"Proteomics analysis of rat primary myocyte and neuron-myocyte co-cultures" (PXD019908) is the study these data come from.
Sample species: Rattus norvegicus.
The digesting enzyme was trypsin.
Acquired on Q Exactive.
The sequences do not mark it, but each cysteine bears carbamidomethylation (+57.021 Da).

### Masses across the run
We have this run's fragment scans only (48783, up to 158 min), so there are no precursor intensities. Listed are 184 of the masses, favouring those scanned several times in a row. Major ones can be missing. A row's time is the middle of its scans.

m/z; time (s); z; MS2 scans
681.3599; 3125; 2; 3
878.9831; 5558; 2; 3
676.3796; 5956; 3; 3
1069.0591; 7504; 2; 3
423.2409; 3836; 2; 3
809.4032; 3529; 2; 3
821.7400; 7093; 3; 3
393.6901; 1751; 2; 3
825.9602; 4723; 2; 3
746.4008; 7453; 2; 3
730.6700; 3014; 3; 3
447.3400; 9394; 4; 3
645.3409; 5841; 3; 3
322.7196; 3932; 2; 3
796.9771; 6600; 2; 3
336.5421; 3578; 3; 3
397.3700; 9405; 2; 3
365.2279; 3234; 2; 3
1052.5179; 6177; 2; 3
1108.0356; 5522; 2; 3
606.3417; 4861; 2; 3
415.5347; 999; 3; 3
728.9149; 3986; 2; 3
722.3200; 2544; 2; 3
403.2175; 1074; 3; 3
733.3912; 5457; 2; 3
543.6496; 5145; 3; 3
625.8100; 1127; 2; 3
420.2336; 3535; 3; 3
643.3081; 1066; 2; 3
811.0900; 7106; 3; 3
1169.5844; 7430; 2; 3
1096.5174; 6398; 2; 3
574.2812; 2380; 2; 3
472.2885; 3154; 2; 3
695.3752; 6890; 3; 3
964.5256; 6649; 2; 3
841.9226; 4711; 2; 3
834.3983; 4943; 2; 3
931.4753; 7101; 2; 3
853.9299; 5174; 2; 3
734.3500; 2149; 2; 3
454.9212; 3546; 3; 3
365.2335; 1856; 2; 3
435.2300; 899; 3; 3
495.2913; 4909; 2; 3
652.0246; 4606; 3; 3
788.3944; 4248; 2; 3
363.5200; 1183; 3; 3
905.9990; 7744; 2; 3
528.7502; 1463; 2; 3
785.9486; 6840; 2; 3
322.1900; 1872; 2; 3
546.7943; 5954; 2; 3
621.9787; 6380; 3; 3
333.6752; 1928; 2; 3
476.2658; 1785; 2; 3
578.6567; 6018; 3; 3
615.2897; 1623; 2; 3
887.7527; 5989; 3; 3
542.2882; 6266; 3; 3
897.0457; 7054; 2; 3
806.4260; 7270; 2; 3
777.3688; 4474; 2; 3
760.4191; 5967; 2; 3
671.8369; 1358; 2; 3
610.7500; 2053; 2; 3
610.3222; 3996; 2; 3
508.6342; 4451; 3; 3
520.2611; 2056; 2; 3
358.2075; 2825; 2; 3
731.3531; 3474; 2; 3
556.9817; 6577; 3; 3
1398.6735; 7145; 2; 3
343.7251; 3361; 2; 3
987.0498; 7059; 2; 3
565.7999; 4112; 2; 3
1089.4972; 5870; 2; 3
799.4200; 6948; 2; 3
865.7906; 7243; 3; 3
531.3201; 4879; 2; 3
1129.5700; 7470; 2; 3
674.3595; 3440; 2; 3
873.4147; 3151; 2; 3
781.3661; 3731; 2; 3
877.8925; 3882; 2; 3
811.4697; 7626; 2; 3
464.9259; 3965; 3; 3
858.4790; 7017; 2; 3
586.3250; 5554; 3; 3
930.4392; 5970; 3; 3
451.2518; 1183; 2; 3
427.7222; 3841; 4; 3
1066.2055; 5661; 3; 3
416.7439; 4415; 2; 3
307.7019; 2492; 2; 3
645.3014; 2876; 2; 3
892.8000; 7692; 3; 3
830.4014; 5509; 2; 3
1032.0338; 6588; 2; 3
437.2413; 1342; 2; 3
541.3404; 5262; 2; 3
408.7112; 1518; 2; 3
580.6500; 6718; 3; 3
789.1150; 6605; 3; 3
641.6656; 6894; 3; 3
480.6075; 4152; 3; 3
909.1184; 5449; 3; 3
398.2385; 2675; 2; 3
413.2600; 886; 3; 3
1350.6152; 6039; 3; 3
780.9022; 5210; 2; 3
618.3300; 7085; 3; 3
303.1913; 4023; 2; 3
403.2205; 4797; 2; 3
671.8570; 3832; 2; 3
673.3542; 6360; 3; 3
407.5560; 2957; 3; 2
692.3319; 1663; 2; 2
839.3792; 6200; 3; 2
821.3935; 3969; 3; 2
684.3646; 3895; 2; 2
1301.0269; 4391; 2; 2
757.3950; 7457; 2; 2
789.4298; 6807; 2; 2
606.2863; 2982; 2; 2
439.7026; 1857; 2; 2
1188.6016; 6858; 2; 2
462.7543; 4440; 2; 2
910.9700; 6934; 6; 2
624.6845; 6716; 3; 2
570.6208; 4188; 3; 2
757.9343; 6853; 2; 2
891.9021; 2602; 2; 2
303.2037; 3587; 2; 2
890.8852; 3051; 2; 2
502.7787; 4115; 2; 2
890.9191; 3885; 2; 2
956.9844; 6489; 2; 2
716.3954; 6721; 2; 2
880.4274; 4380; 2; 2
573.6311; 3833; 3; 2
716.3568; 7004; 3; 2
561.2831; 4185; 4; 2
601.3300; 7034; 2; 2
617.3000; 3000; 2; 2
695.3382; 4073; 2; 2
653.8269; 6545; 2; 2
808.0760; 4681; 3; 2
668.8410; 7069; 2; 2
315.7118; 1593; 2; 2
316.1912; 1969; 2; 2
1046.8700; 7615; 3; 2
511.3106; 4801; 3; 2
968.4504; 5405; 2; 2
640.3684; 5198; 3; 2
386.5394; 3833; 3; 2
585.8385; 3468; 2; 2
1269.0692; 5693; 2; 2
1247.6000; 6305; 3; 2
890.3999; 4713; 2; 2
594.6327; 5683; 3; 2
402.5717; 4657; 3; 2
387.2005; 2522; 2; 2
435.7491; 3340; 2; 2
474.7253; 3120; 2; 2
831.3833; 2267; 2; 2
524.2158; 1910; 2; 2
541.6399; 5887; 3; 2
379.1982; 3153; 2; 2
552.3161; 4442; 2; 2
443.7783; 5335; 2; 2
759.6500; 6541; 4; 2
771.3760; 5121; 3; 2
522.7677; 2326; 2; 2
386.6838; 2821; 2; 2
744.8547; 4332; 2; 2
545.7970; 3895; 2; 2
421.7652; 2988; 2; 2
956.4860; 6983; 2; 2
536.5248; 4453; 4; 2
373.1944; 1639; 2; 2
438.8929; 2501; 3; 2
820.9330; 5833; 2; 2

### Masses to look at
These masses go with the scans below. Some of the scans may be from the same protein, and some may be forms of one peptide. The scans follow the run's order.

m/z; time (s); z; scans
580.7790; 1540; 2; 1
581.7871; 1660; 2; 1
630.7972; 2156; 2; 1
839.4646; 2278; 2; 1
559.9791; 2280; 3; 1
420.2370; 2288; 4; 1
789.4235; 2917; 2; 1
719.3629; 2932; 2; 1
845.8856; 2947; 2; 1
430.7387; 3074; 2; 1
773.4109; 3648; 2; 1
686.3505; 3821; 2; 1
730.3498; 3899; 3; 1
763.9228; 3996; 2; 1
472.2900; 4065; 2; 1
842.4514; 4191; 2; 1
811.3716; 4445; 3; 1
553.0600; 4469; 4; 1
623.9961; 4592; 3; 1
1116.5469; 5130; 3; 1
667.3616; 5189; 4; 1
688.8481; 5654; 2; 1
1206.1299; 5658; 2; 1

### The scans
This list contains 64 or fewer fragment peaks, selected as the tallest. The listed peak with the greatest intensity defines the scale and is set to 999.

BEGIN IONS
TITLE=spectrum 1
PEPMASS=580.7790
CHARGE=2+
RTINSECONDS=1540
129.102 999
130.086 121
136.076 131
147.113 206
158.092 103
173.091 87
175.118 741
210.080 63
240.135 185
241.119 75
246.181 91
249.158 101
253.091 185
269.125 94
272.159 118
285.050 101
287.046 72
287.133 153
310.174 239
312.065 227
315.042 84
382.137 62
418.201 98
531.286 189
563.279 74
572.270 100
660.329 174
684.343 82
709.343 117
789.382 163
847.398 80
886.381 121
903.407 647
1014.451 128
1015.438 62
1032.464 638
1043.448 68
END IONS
Best hit: KENEELNER
P(correct): 99%
Not ruled out: none close
Protein: Rho-associated protein kinase 1 (Rock1, Q63644)
Fragment matches: 175.118 y1, 418.201 y3, 531.286 y4, 660.329 y5, 789.382 y6, 903.407 y7, 1032.464 y8, 158.092 y1-NH3, 287.133 y2-NH3, 886.381 y7-NH3, 1014.451 y8-H2O, 1015.438 y8-NH3, 240.135 b2-H2O, 241.119 b2-NH3, 572.270 parent-NH3²⁺

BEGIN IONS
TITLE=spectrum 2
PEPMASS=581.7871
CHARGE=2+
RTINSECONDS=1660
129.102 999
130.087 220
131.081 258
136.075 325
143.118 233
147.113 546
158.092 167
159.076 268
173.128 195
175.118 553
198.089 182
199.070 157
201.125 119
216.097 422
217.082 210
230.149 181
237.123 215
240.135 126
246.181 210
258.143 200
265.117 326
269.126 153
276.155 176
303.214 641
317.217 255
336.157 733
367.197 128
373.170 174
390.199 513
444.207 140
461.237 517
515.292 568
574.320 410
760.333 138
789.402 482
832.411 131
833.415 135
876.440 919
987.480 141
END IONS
Best hit: ASQSSQLANEK
P(correct): 99%
Not ruled out: none close
Protein: Rho-associated protein kinase 1 (Rock1, Q63644)
Fragment matches: 147.113 y1, 276.155 y2, 390.199 y3, 461.237 y4, 574.320 y5, 789.402 y7, 876.440 y8, 159.076 b2, 129.102 y1-H2O, 130.087 y1-NH3, 258.143 y2-H2O, 373.170 y3-NH3, 444.207 y4-NH3, 987.480 y9-NH3, 269.126 b3-H2O, 131.081 a2, 198.089 internal SQ-H2O, 216.097 internal SQ

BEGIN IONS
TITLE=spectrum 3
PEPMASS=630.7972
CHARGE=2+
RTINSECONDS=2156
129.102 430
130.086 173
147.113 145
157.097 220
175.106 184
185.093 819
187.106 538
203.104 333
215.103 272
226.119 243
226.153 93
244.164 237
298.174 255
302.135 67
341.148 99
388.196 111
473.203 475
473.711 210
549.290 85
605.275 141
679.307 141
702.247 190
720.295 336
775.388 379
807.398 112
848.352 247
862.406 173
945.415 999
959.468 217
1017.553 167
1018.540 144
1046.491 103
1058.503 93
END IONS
Best hit: DVSPSPETETAK
P(correct): 95%
Not ruled out: none close
Protein: Microtubule-associated protein 4 (Map4, Q5M7W5)
Fragment matches: 147.113 y1, 549.290 y5, 775.388 y7, 388.196 y7²⁺, 862.406 y8, 959.468 y9, 1046.491 y10, 215.103 b2, 302.135 b3, 129.102 y1-H2O, 130.086 y1-NH3, 187.106 a2
Further peaks fit a co-eluting peptide: TTLPQDCSNPK, 2+, precursor 630.80. Ions: 203.104 b2, 244.164 y2, 605.275 y5, 720.295 y6, 848.352 y7, 945.415 y8

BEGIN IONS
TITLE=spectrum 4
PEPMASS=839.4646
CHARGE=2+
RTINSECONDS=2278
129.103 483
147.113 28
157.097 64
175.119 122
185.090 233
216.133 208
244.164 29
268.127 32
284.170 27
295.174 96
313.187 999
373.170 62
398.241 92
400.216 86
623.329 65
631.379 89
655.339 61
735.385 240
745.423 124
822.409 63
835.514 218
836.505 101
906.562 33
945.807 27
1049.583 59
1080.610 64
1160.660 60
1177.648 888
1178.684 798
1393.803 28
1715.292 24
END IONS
Best hit: TSPSKPSSAPALRPGPK
P(correct): 99%
Not ruled out: none close
Protein: Microtubule-associated protein 4 (Map4, Q5M7W5)
Fragment matches: 147.113 y1, 244.164 y2, 398.241 y4, 835.514 y8, 906.562 y9, 1080.610 y11, 1177.648 y12, 745.423 y15²⁺, 373.170 b4, 129.103 y1-H2O, 1160.660 y12-NH3, 268.127 b3-H2O, 295.174 internal PSK-H2O, 313.187 internal PSK, 400.216 internal SPSK

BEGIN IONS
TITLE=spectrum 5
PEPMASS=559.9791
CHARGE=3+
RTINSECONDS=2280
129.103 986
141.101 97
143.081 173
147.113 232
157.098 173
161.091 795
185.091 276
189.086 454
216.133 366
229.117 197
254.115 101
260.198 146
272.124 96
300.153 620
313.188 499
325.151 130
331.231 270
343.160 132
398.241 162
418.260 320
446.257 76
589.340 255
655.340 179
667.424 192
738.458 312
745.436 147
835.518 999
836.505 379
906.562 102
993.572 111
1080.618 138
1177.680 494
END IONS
The same neutral mass as scan 4, at another charge and at about the same time. Shared peaks include that scan's y1, y4, y8, y9, y11 and y15²⁺.
Best hit: TSPSKPSSAPALRPGPK
P(correct): 99%
Not ruled out: none close
Protein: Microtubule-associated protein 4 (Map4, Q5M7W5)
Fragment matches: 147.113 y1, 398.241 y4, 667.424 y6, 738.458 y7, 835.518 y8, 418.260 y8²⁺, 906.562 y9, 993.572 y10, 1080.618 y11, 1177.680 y12, 589.340 y12²⁺, 745.436 y15²⁺, 189.086 b2, 129.103 y1-H2O, 161.091 a2, 157.098 internal SP-CO, 185.091 internal SP, 216.133 internal SK, 254.115 internal SPS-H2O, 272.124 internal SPS, 313.188 internal PSK, 343.160 internal PSSA

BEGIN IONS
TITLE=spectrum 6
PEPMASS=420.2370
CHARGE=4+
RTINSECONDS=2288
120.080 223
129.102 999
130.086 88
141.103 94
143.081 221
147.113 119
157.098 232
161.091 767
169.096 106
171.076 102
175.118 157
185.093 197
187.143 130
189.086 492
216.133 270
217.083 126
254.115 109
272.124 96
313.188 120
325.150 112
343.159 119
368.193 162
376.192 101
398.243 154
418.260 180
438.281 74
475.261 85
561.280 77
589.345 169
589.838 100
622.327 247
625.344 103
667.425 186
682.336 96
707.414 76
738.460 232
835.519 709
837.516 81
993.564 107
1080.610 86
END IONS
The same neutral mass as scan 5, in a different charge state and at about the same time. Shared peaks include scan 5's y1, y4, y6, y7, y8, y8²⁺, y11 and y12²⁺.
Best hit: TSPSKPSSAPALRPGPK
P(correct): 99%
Not ruled out: none close
Protein: Microtubule-associated protein 4 (Map4, Q5M7W5)
Fragment matches: 147.113 y1, 398.243 y4, 667.425 y6, 738.460 y7, 835.519 y8, 418.260 y8²⁺, 1080.610 y11, 589.345 y12²⁺, 189.086 b2, 129.102 y1-H2O, 130.086 y1-NH3, 171.076 b2-H2O, 161.091 a2, 141.103 internal AP-CO, 157.098 internal SP-CO, 169.096 internal AP, 185.093 internal SP, 216.133 internal SK, 254.115 internal SPS-H2O, 272.124 internal SPS, 313.188 internal PSK, 343.159 internal PSSA, 438.281 internal PALR

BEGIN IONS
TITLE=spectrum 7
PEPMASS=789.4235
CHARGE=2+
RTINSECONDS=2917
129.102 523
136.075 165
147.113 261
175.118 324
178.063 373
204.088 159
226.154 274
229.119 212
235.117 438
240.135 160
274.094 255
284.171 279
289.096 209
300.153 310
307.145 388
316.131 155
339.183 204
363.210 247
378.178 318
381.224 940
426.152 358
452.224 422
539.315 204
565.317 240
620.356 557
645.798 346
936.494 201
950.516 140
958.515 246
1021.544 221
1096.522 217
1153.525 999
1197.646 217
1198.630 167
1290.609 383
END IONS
Best hit: KPMSLASGSVPAAPHK
P(correct): 90%
Not ruled out: none close
Protein: Microtubule-associated protein 4 (Map4, Q5M7W5)
Fragment matches: 147.113 y1, 284.171 y2, 381.224 y3, 620.356 y6, 950.516 y10, 1021.544 y11, 226.154 b2, 958.515 b10, 1197.646 b13, 129.102 y1-H2O, 339.183 b3-H2O, 240.135 internal PAA, 316.131 internal PMS

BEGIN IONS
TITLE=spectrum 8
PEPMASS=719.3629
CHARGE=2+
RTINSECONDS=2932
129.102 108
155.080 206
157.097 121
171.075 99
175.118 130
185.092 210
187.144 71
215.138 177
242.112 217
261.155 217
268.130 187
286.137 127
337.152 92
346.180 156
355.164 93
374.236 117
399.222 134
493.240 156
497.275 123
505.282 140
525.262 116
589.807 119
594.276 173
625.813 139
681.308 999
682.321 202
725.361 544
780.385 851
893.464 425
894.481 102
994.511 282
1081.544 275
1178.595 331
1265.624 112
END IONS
Best hit: ATSPSTLVSTGSSSR
P(correct): 99%
Not ruled out: none close
Protein: Microtubule-associated protein 4 (Map4, Q5M7W5)
Fragment matches: 175.118 y1, 493.240 y5, 594.276 y6, 681.308 y7, 780.385 y8, 893.464 y9, 994.511 y10, 1081.544 y11, 1178.595 y12, 589.807 y12²⁺, 1265.624 y13, 155.080 b2-H2O, 242.112 b3-H2O, 157.097 internal SP-CO, 185.092 internal SP, 187.144 internal TL-CO, 215.138 internal TL, 268.130 internal TSP-H2O, 286.137 internal TSP, 399.222 internal PSTL

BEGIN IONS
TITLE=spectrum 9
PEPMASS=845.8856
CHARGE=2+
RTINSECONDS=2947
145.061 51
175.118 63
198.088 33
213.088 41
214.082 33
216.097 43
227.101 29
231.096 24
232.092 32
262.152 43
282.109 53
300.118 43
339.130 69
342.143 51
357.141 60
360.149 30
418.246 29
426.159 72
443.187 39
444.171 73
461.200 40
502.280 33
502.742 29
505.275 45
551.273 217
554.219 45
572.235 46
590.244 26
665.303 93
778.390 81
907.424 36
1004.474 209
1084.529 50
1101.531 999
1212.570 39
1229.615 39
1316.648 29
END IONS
Best hit: ETSGSQPPELCSGVSR
P(correct): 99%
Not ruled out: none close
Protein: Microtubule-associated protein 4 (Map4, Q5M7W5)
Fragment matches: 175.118 y1, 262.152 y2, 418.246 y4, 505.275 y5, 665.303 y6, 778.390 y7, 907.424 y8, 1004.474 y9, 502.742 y9²⁺, 1101.531 y10, 551.273 y10²⁺, 1229.615 y11, 1316.648 y12, 231.096 b2, 590.244 b6, 1084.529 y10-NH3, 1212.570 y11-NH3, 213.088 b2-H2O, 300.118 b3-H2O, 357.141 b4-H2O, 444.171 b5-H2O, 572.235 b6-H2O, 145.061 internal SG, 198.088 internal SQ-H2O, 214.082 internal SGS-H2O, 216.097 internal SQ, 227.101 internal PE, 232.092 internal SGS, 360.149 internal SGSQ

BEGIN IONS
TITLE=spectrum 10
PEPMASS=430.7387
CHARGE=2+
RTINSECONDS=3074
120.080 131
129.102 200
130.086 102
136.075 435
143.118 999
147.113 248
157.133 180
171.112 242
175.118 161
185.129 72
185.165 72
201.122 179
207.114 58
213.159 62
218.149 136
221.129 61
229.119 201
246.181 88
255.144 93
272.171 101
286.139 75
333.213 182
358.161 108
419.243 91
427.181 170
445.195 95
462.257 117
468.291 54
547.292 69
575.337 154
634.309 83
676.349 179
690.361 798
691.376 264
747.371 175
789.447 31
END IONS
Best hit: AVDLESVK
P(correct): 99%
Not ruled out: none close
Protein: Microtubule-associated protein 4 (Map4, Q5M7W5)
Fragment matches: 147.113 y1, 246.181 y2, 333.213 y3, 462.257 y4, 575.337 y5, 690.361 y6, 789.447 y7, 171.112 b2, 286.139 b3, 129.102 y1-H2O, 130.086 y1-NH3, 143.118 a2, 201.122 internal DL-CO, 229.119 internal DL, 358.161 internal DLE, 445.195 internal DLES

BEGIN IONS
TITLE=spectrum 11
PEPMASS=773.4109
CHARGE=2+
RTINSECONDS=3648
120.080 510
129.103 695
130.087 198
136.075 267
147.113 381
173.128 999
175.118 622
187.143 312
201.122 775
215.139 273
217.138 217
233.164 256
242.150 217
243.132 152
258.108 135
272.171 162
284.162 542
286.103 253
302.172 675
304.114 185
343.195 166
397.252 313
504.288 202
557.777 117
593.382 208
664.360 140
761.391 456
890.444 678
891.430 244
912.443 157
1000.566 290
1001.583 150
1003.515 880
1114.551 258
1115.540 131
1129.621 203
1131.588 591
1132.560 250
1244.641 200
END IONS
Best hit: SLTLQLEQESNKR
P(correct): 99%
Not ruled out: none close
Protein: Rho-associated protein kinase 1 (Rock1, Q63644)
Fragment matches: 175.118 y1, 504.288 y4, 761.391 y6, 890.444 y7, 1003.515 y8, 1131.588 y9, 1244.641 y10, 201.122 b2, 302.172 b3, 1114.551 y9-NH3, 557.777 y9-NH3²⁺, 664.360 y11-H2O²⁺, 284.162 b3-H2O, 397.252 b4-H2O, 173.128 a2, 187.143 internal LT-CO, 215.139 internal LT, 242.150 internal LQ, 243.132 internal LE, 258.108 internal EQ, 343.195 internal TLQ

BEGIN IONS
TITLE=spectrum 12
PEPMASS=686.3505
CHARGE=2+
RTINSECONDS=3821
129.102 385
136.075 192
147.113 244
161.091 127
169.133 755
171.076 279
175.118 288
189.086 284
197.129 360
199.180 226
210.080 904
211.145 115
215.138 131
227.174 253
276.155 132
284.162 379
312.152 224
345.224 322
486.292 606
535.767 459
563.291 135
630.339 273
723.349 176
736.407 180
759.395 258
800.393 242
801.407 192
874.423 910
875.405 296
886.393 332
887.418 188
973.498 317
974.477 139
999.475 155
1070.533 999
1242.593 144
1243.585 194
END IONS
Best hit: STLPVDEGSPLEK
P(correct): 99%
Not ruled out: none close
Protein: Microtubule-associated protein 4 (Map4, Q5M7W5)
Fragment matches: 147.113 y1, 276.155 y2, 486.292 y4, 630.339 y6, 759.395 y7, 874.423 y8, 973.498 y9, 1070.533 y10, 535.767 y10²⁺, 189.086 b2, 129.102 y1-H2O, 171.076 b2-H2O, 284.162 b3-H2O, 161.091 a2, 169.133 internal PV-CO, 197.129 internal PV, 211.145 internal LP, 215.138 internal TL, 312.152 internal PVD

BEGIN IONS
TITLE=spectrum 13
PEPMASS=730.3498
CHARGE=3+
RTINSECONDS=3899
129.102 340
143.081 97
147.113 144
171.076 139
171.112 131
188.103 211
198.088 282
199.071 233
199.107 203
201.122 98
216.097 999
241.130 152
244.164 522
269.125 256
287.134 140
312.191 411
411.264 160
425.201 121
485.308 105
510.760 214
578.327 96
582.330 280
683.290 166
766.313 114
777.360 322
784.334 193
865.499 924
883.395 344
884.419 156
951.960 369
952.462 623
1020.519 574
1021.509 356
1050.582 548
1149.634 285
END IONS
Best hit: NTAPPTEEETVPGKDMTFPK
P(correct): 90%
Not ruled out: none close
Protein: Microtubule-associated protein 4 (Map4, Q5M7W5)
Fragment matches: 147.113 y1, 244.164 y2, 1020.519 y9, 510.760 y9²⁺, 951.960 y17²⁺, 216.097 b2, 287.134 b3, 129.102 y1-H2O, 198.088 b2-H2O, 199.071 b2-NH3, 269.125 b3-H2O, 188.103 a2, 425.201 internal PPTE, 683.290 internal PPTEEE, 952.462 y17²⁺ M+1

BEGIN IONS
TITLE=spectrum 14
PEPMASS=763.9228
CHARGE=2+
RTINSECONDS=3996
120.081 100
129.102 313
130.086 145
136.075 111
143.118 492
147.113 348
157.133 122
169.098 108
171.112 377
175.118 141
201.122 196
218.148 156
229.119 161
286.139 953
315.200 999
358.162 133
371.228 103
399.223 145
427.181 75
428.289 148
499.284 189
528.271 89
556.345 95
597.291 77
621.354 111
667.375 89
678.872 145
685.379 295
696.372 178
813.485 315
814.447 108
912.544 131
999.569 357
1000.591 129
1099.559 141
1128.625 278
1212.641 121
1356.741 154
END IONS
Compared with scan 10, this peptide measures about 666.37 Da heavier. Recurring here: scan 10's b2, b3 and y1. Moved by the same mass: that scan's y2 to 912.544 (y8 here), y3 to 999.569 (y9 here), y4 to 1128.625 (y10 here), y6 to 1356.741 (y12 here).
Best hit: AVDLESVKEQLPAK
P(correct): 99%
Not ruled out: none close
Protein: Microtubule-associated protein 4 (Map4, Q5M7W5)
Fragment matches: 147.113 y1, 218.148 y2, 315.200 y3, 428.289 y4, 556.345 y5, 685.379 y6, 813.485 y7, 912.544 y8, 999.569 y9, 1128.625 y10, 621.354 y11²⁺, 1356.741 y12, 678.872 y12²⁺, 171.112 b2, 286.139 b3, 399.223 b4, 528.271 b5, 1099.559 b10, 1212.641 b11, 129.102 y1-H2O, 130.086 y1-NH3, 201.122 y2-NH3, 667.375 y6-H2O, 597.291 b6-H2O, 143.118 a2, 371.228 a4, 169.098 internal PA, 229.119 internal DL, 358.162 internal DLE, 499.284 internal KEQL

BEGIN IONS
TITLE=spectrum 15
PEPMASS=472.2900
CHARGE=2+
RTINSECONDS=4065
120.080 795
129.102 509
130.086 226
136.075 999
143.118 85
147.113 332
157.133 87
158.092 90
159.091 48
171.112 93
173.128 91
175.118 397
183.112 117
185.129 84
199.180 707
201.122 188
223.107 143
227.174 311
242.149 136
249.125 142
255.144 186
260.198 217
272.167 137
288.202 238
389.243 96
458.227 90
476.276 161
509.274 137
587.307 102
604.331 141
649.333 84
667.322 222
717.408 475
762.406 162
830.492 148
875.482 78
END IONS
Best hit: ILLQSELK
P(correct): 90%
Not ruled out: none close
Protein: Rho-associated protein kinase 1 (Rock1, Q63644)
Fragment matches: 147.113 y1, 260.198 y2, 389.243 y3, 476.276 y4, 604.331 y5, 717.408 y6, 830.492 y7, 227.174 b2, 129.102 y1-H2O, 130.086 y1-NH3, 587.307 y5-NH3, 199.180 a2, 458.227 internal LQSE

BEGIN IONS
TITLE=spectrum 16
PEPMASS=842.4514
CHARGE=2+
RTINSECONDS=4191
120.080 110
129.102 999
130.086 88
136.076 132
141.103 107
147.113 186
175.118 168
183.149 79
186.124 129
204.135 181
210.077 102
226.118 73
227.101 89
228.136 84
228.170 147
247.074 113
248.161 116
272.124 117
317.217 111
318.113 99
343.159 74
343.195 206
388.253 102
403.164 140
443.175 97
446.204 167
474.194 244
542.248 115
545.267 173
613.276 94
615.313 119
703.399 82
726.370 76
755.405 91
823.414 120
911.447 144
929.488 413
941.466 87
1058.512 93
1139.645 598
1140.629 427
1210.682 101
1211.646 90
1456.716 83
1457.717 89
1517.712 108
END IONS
Best hit: VKDMAPLPESEVALGK
P(correct): 99%
Not ruled out: none close
Protein: Microtubule-associated protein 4 (Map4, Q5M7W5)
Fragment matches: 147.113 y1, 204.135 y2, 317.217 y3, 388.253 y4, 703.399 y7, 929.488 y9, 1139.645 y11, 1210.682 y12, 1456.716 y14, 228.170 b2, 343.195 b3, 545.267 b5, 755.405 b7, 129.102 y1-H2O, 130.086 y1-NH3, 186.124 y2-H2O, 443.175 internal PESE, 446.204 internal KDMA, 613.276 internal PESEVA, 1457.717 y14 M+1

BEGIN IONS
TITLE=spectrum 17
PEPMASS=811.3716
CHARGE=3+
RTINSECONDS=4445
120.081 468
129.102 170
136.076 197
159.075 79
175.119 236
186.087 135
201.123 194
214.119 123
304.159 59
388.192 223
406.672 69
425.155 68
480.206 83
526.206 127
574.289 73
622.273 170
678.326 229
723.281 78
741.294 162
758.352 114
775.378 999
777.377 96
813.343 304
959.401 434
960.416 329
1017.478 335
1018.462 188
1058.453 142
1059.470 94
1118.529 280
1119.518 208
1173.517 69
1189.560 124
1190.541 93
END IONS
Best hit: [Acetyl]-MNHTSQAFVNAATGGQPPNYER
P(correct): 99%
Not ruled out: none close
Protein: Interferon-induced transmembrane protein 3 (ifitm3, P26376)
Fragment matches: 175.119 y1, 304.159 y2, 678.326 y5, 775.378 y6, 388.192 y6²⁺, 1017.478 y9, 1118.529 y10, 1189.560 y11, 425.155 b3, 526.206 b4, 741.294 b6, 406.672 b7²⁺, 959.401 b8, 480.206 b8²⁺, 1058.453 b9, 622.273 b11²⁺, 758.352 y6-NH3, 723.281 b6-H2O, 159.075 internal TG, 186.087 internal NA, 214.119 internal VN, 120.081 F immonium, 136.076 Y immonium

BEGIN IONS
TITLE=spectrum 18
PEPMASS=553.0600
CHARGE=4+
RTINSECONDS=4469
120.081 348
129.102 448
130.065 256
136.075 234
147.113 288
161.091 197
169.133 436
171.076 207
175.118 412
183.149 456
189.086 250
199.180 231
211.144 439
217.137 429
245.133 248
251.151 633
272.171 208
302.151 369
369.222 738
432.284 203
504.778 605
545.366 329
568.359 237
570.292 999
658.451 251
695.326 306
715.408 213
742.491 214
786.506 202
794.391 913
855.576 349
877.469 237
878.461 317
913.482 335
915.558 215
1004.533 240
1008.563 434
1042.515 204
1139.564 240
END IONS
Best hit: NWSHLGVPIVPPSQQAKPPR as its M+1 isotope
P(correct): 90%
Not ruled out: none close
Protein: Syntaxin binding protein 3 (Stxbp3, Q99PV2)
Fragment matches: 175.118 y1, 272.171 y2, 369.222 y3, 568.359 y5, 1008.563 y9, 504.778 y9²⁺, 695.326 b6, 794.391 b7, 1004.533 b9

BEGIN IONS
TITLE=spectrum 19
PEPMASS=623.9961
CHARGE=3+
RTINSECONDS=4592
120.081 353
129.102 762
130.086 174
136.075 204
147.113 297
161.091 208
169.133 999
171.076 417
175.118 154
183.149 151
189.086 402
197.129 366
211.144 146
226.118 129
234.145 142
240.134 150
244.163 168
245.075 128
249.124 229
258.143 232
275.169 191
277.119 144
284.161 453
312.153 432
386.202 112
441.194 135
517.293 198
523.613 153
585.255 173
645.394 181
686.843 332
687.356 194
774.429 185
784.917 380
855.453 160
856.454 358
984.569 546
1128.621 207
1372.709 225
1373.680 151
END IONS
Against scan 12, the neutral mass is about 498.28 Da heavier. Shared peaks include that scan's b2 and y1. Shifted by that mass, divided by the ion's charge: that scan's y2 to 774.429 (y6 here), y4 to 984.569 (y8 here), y6 to 1128.621 (y10 here), y8 to 1372.709 (y12 here), y10²⁺ to 784.917 (y14²⁺ here).
Best hit: STLPVDEGSPLEKLEQK
P(correct): 99%
Not ruled out: none close
Protein: Microtubule-associated protein 4 (Map4, Q5M7W5)
Fragment matches: 147.113 y1, 275.169 y2, 517.293 y4, 645.394 y5, 774.429 y6, 984.569 y8, 1128.621 y10, 1372.709 y12, 686.843 y12²⁺, 784.917 y14²⁺, 189.086 b2, 129.102 y1-H2O, 130.086 y1-NH3, 258.143 y2-NH3, 386.202 y3-H2O, 171.076 b2-H2O, 284.161 b3-H2O, 161.091 a2, 169.133 internal PV-CO, 183.149 internal LP-CO, 197.129 internal PV, 211.144 internal LP, 245.075 internal DE, 312.153 internal PVD, 441.194 internal PVDE

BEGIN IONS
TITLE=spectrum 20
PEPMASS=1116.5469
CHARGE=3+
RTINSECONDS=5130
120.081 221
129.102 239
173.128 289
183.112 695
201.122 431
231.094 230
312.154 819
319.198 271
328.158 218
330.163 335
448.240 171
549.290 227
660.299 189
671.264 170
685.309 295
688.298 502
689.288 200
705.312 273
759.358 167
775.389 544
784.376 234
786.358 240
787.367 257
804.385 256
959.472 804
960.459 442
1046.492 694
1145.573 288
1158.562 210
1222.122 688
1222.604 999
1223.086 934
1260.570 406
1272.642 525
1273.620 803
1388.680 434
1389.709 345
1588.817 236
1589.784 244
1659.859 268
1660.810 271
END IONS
Compared with scan 3, this peptide measures about 2087.04 Da heavier. Recurring here: that scan's y5, y7, y9 and y10.
Best hit: VTEFNNVTPLSEEEVASIKDVSPSPETETAK
P(correct): 99%
Not ruled out: none close
Protein: Microtubule-associated protein 4 (Map4, Q5M7W5)
Fragment matches: 319.198 y3, 448.240 y4, 549.290 y5, 775.389 y7, 959.472 y9, 1046.492 y10, 1145.573 y11, 1388.680 y13, 1588.817 y15, 1659.859 y16, 1222.122 y23²⁺, 1272.642 y24²⁺, 201.122 b2, 330.163 b3, 705.312 b6, 804.385 b7, 129.102 y1-H2O, 183.112 b2-H2O, 312.154 b3-H2O, 688.298 b6-NH3, 787.367 b7-NH3, 173.128 a2, 685.309 internal PLSEEE, 120.081 F immonium

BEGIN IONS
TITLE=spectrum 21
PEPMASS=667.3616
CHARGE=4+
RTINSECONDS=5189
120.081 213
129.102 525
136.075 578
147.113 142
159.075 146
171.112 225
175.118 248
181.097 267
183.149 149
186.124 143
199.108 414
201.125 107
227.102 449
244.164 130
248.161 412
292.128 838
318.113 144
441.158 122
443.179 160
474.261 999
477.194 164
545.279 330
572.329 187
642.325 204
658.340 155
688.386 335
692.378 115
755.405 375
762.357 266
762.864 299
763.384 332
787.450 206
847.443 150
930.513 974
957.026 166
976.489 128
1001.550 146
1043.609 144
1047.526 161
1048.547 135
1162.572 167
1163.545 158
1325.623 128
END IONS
Relative to scan 16, this peptide measures about 982.53 Da heavier. Recurring here: scan 16's b5, b7 and y1.
Best hit: VKDMAPLPESEVALGKDVVTLPETK
P(correct): 90%
Not ruled out: none close
Protein: Microtubule-associated protein 4 (Map4, Q5M7W5)
Fragment matches: 147.113 y1, 248.161 y2, 474.261 y4, 688.386 y6, 787.450 y7, 1001.550 y9, 545.279 b5, 642.325 b6, 755.405 b7, 129.102 y1-H2O, 318.113 internal DMA, 443.179 internal PESE

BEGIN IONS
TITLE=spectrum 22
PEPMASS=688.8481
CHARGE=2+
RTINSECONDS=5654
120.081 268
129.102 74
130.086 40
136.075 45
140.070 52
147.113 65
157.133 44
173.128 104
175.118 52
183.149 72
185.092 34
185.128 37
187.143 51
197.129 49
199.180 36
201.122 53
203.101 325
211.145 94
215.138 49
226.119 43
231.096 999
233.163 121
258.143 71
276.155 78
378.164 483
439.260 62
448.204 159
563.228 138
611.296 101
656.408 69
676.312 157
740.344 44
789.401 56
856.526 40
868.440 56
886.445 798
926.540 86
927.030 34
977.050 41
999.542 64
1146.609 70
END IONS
Best hit: TEFIPLLDGDEK
P(correct): 99%
Not ruled out: none close
Protein: Microtubule-associated protein 4 (Map4, Q5M7W5)
Fragment matches: 147.113 y1, 276.155 y2, 448.204 y4, 563.228 y5, 676.312 y6, 789.401 y7, 886.445 y8, 999.542 y9, 1146.609 y10, 231.096 b2, 378.164 b3, 129.102 y1-H2O, 130.086 y1-NH3, 258.143 y2-H2O, 868.440 y8-H2O, 203.101 a2, 183.149 internal IP-CO, 211.145 internal IP, 120.081 F immonium

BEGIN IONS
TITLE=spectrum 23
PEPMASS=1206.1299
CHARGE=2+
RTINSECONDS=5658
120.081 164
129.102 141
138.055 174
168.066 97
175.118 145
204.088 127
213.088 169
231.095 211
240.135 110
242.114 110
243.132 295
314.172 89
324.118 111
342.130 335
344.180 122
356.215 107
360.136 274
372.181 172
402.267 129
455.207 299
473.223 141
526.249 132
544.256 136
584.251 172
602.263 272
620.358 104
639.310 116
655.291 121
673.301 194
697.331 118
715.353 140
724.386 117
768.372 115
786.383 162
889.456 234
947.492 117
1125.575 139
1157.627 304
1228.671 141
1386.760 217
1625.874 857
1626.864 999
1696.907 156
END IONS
Best hit: ETELELAPAAGTAPLSETEVALAK
P(correct): 90%
Not ruled out: none close
Protein: Microtubule-associated protein 4 (Map4, Q5M7W5)
Fragment matches: 402.267 y4, 947.492 y9, 1157.627 y11, 1228.671 y12, 1386.760 y14, 1625.874 y17, 1696.907 y18, 231.095 b2, 360.136 b3, 473.223 b4, 602.263 b5, 715.353 b6, 786.383 b7, 129.102 y1-H2O, 213.088 b2-H2O, 342.130 b3-H2O, 455.207 b4-H2O, 584.251 b5-H2O, 697.331 b6-H2O, 768.372 b7-H2O, 240.135 internal APA, 243.132 internal EL, 344.180 internal TEL, 356.215 internal LEL, 1626.864 y17 M+1

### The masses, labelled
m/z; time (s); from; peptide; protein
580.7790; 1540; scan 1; KENEELNER; Rock1
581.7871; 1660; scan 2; ASQSSQLANEK; Rock1
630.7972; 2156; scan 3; DVSPSPETETAK; Map4
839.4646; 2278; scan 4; TSPSKPSSAPALRPGPK; Map4
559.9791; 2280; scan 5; TSPSKPSSAPALRPGPK; Map4
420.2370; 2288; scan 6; TSPSKPSSAPALRPGPK; Map4
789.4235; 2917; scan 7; KPMSLASGSVPAAPHK; Map4
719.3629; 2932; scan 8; ATSPSTLVSTGSSSR; Map4
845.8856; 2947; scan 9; ETSGSQPPELCSGVSR; Map4
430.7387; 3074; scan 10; AVDLESVK; Map4
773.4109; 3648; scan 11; SLTLQLEQESNKR; Rock1
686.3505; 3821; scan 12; STLPVDEGSPLEK; Map4
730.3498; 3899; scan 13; NTAPPTEEETVPGKDMTFPK; Map4
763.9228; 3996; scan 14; AVDLESVKEQLPAK; Map4
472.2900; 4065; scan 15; ILLQSELK; Rock1
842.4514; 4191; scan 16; VKDMAPLPESEVALGK; Map4
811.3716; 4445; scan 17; [Acetyl]-MNHTSQAFVNAATGGQPPNYER; ifitm3
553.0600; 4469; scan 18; NWSHLGVPIVPPSQQAKPPR as its M+1 isotope; Stxbp3
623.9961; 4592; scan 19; STLPVDEGSPLEKLEQK; Map4
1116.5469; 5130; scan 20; VTEFNNVTPLSEEEVASIKDVSPSPETETAK; Map4
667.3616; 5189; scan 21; VKDMAPLPESEVALGKDVVTLPETK; Map4
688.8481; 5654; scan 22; TEFIPLLDGDEK; Map4
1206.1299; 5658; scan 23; ETELELAPAAGTAPLSETEVALAK; Map4

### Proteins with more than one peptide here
- Scans 1, 2, 11 and 15: 4 peptides of Rho-associated protein kinase 1 (Rock1, Q63644). These scans cover residues 529-539, 771-791 and 957-965 of its 1369 residues.
- Scans 3, 4, 5, 6, 7, 8, 9, 10, 12, 13, 14, 16, 19, 20, 21, 22 and 23: 15 peptides of Microtubule-associated protein 4 (Map4, Q5M7W5). These scans cover residues 45-56, 226-239, 334-353, 376-399, 474-529, 610-642, 711-726, 760-776 and 784-798 of its 1057 residues.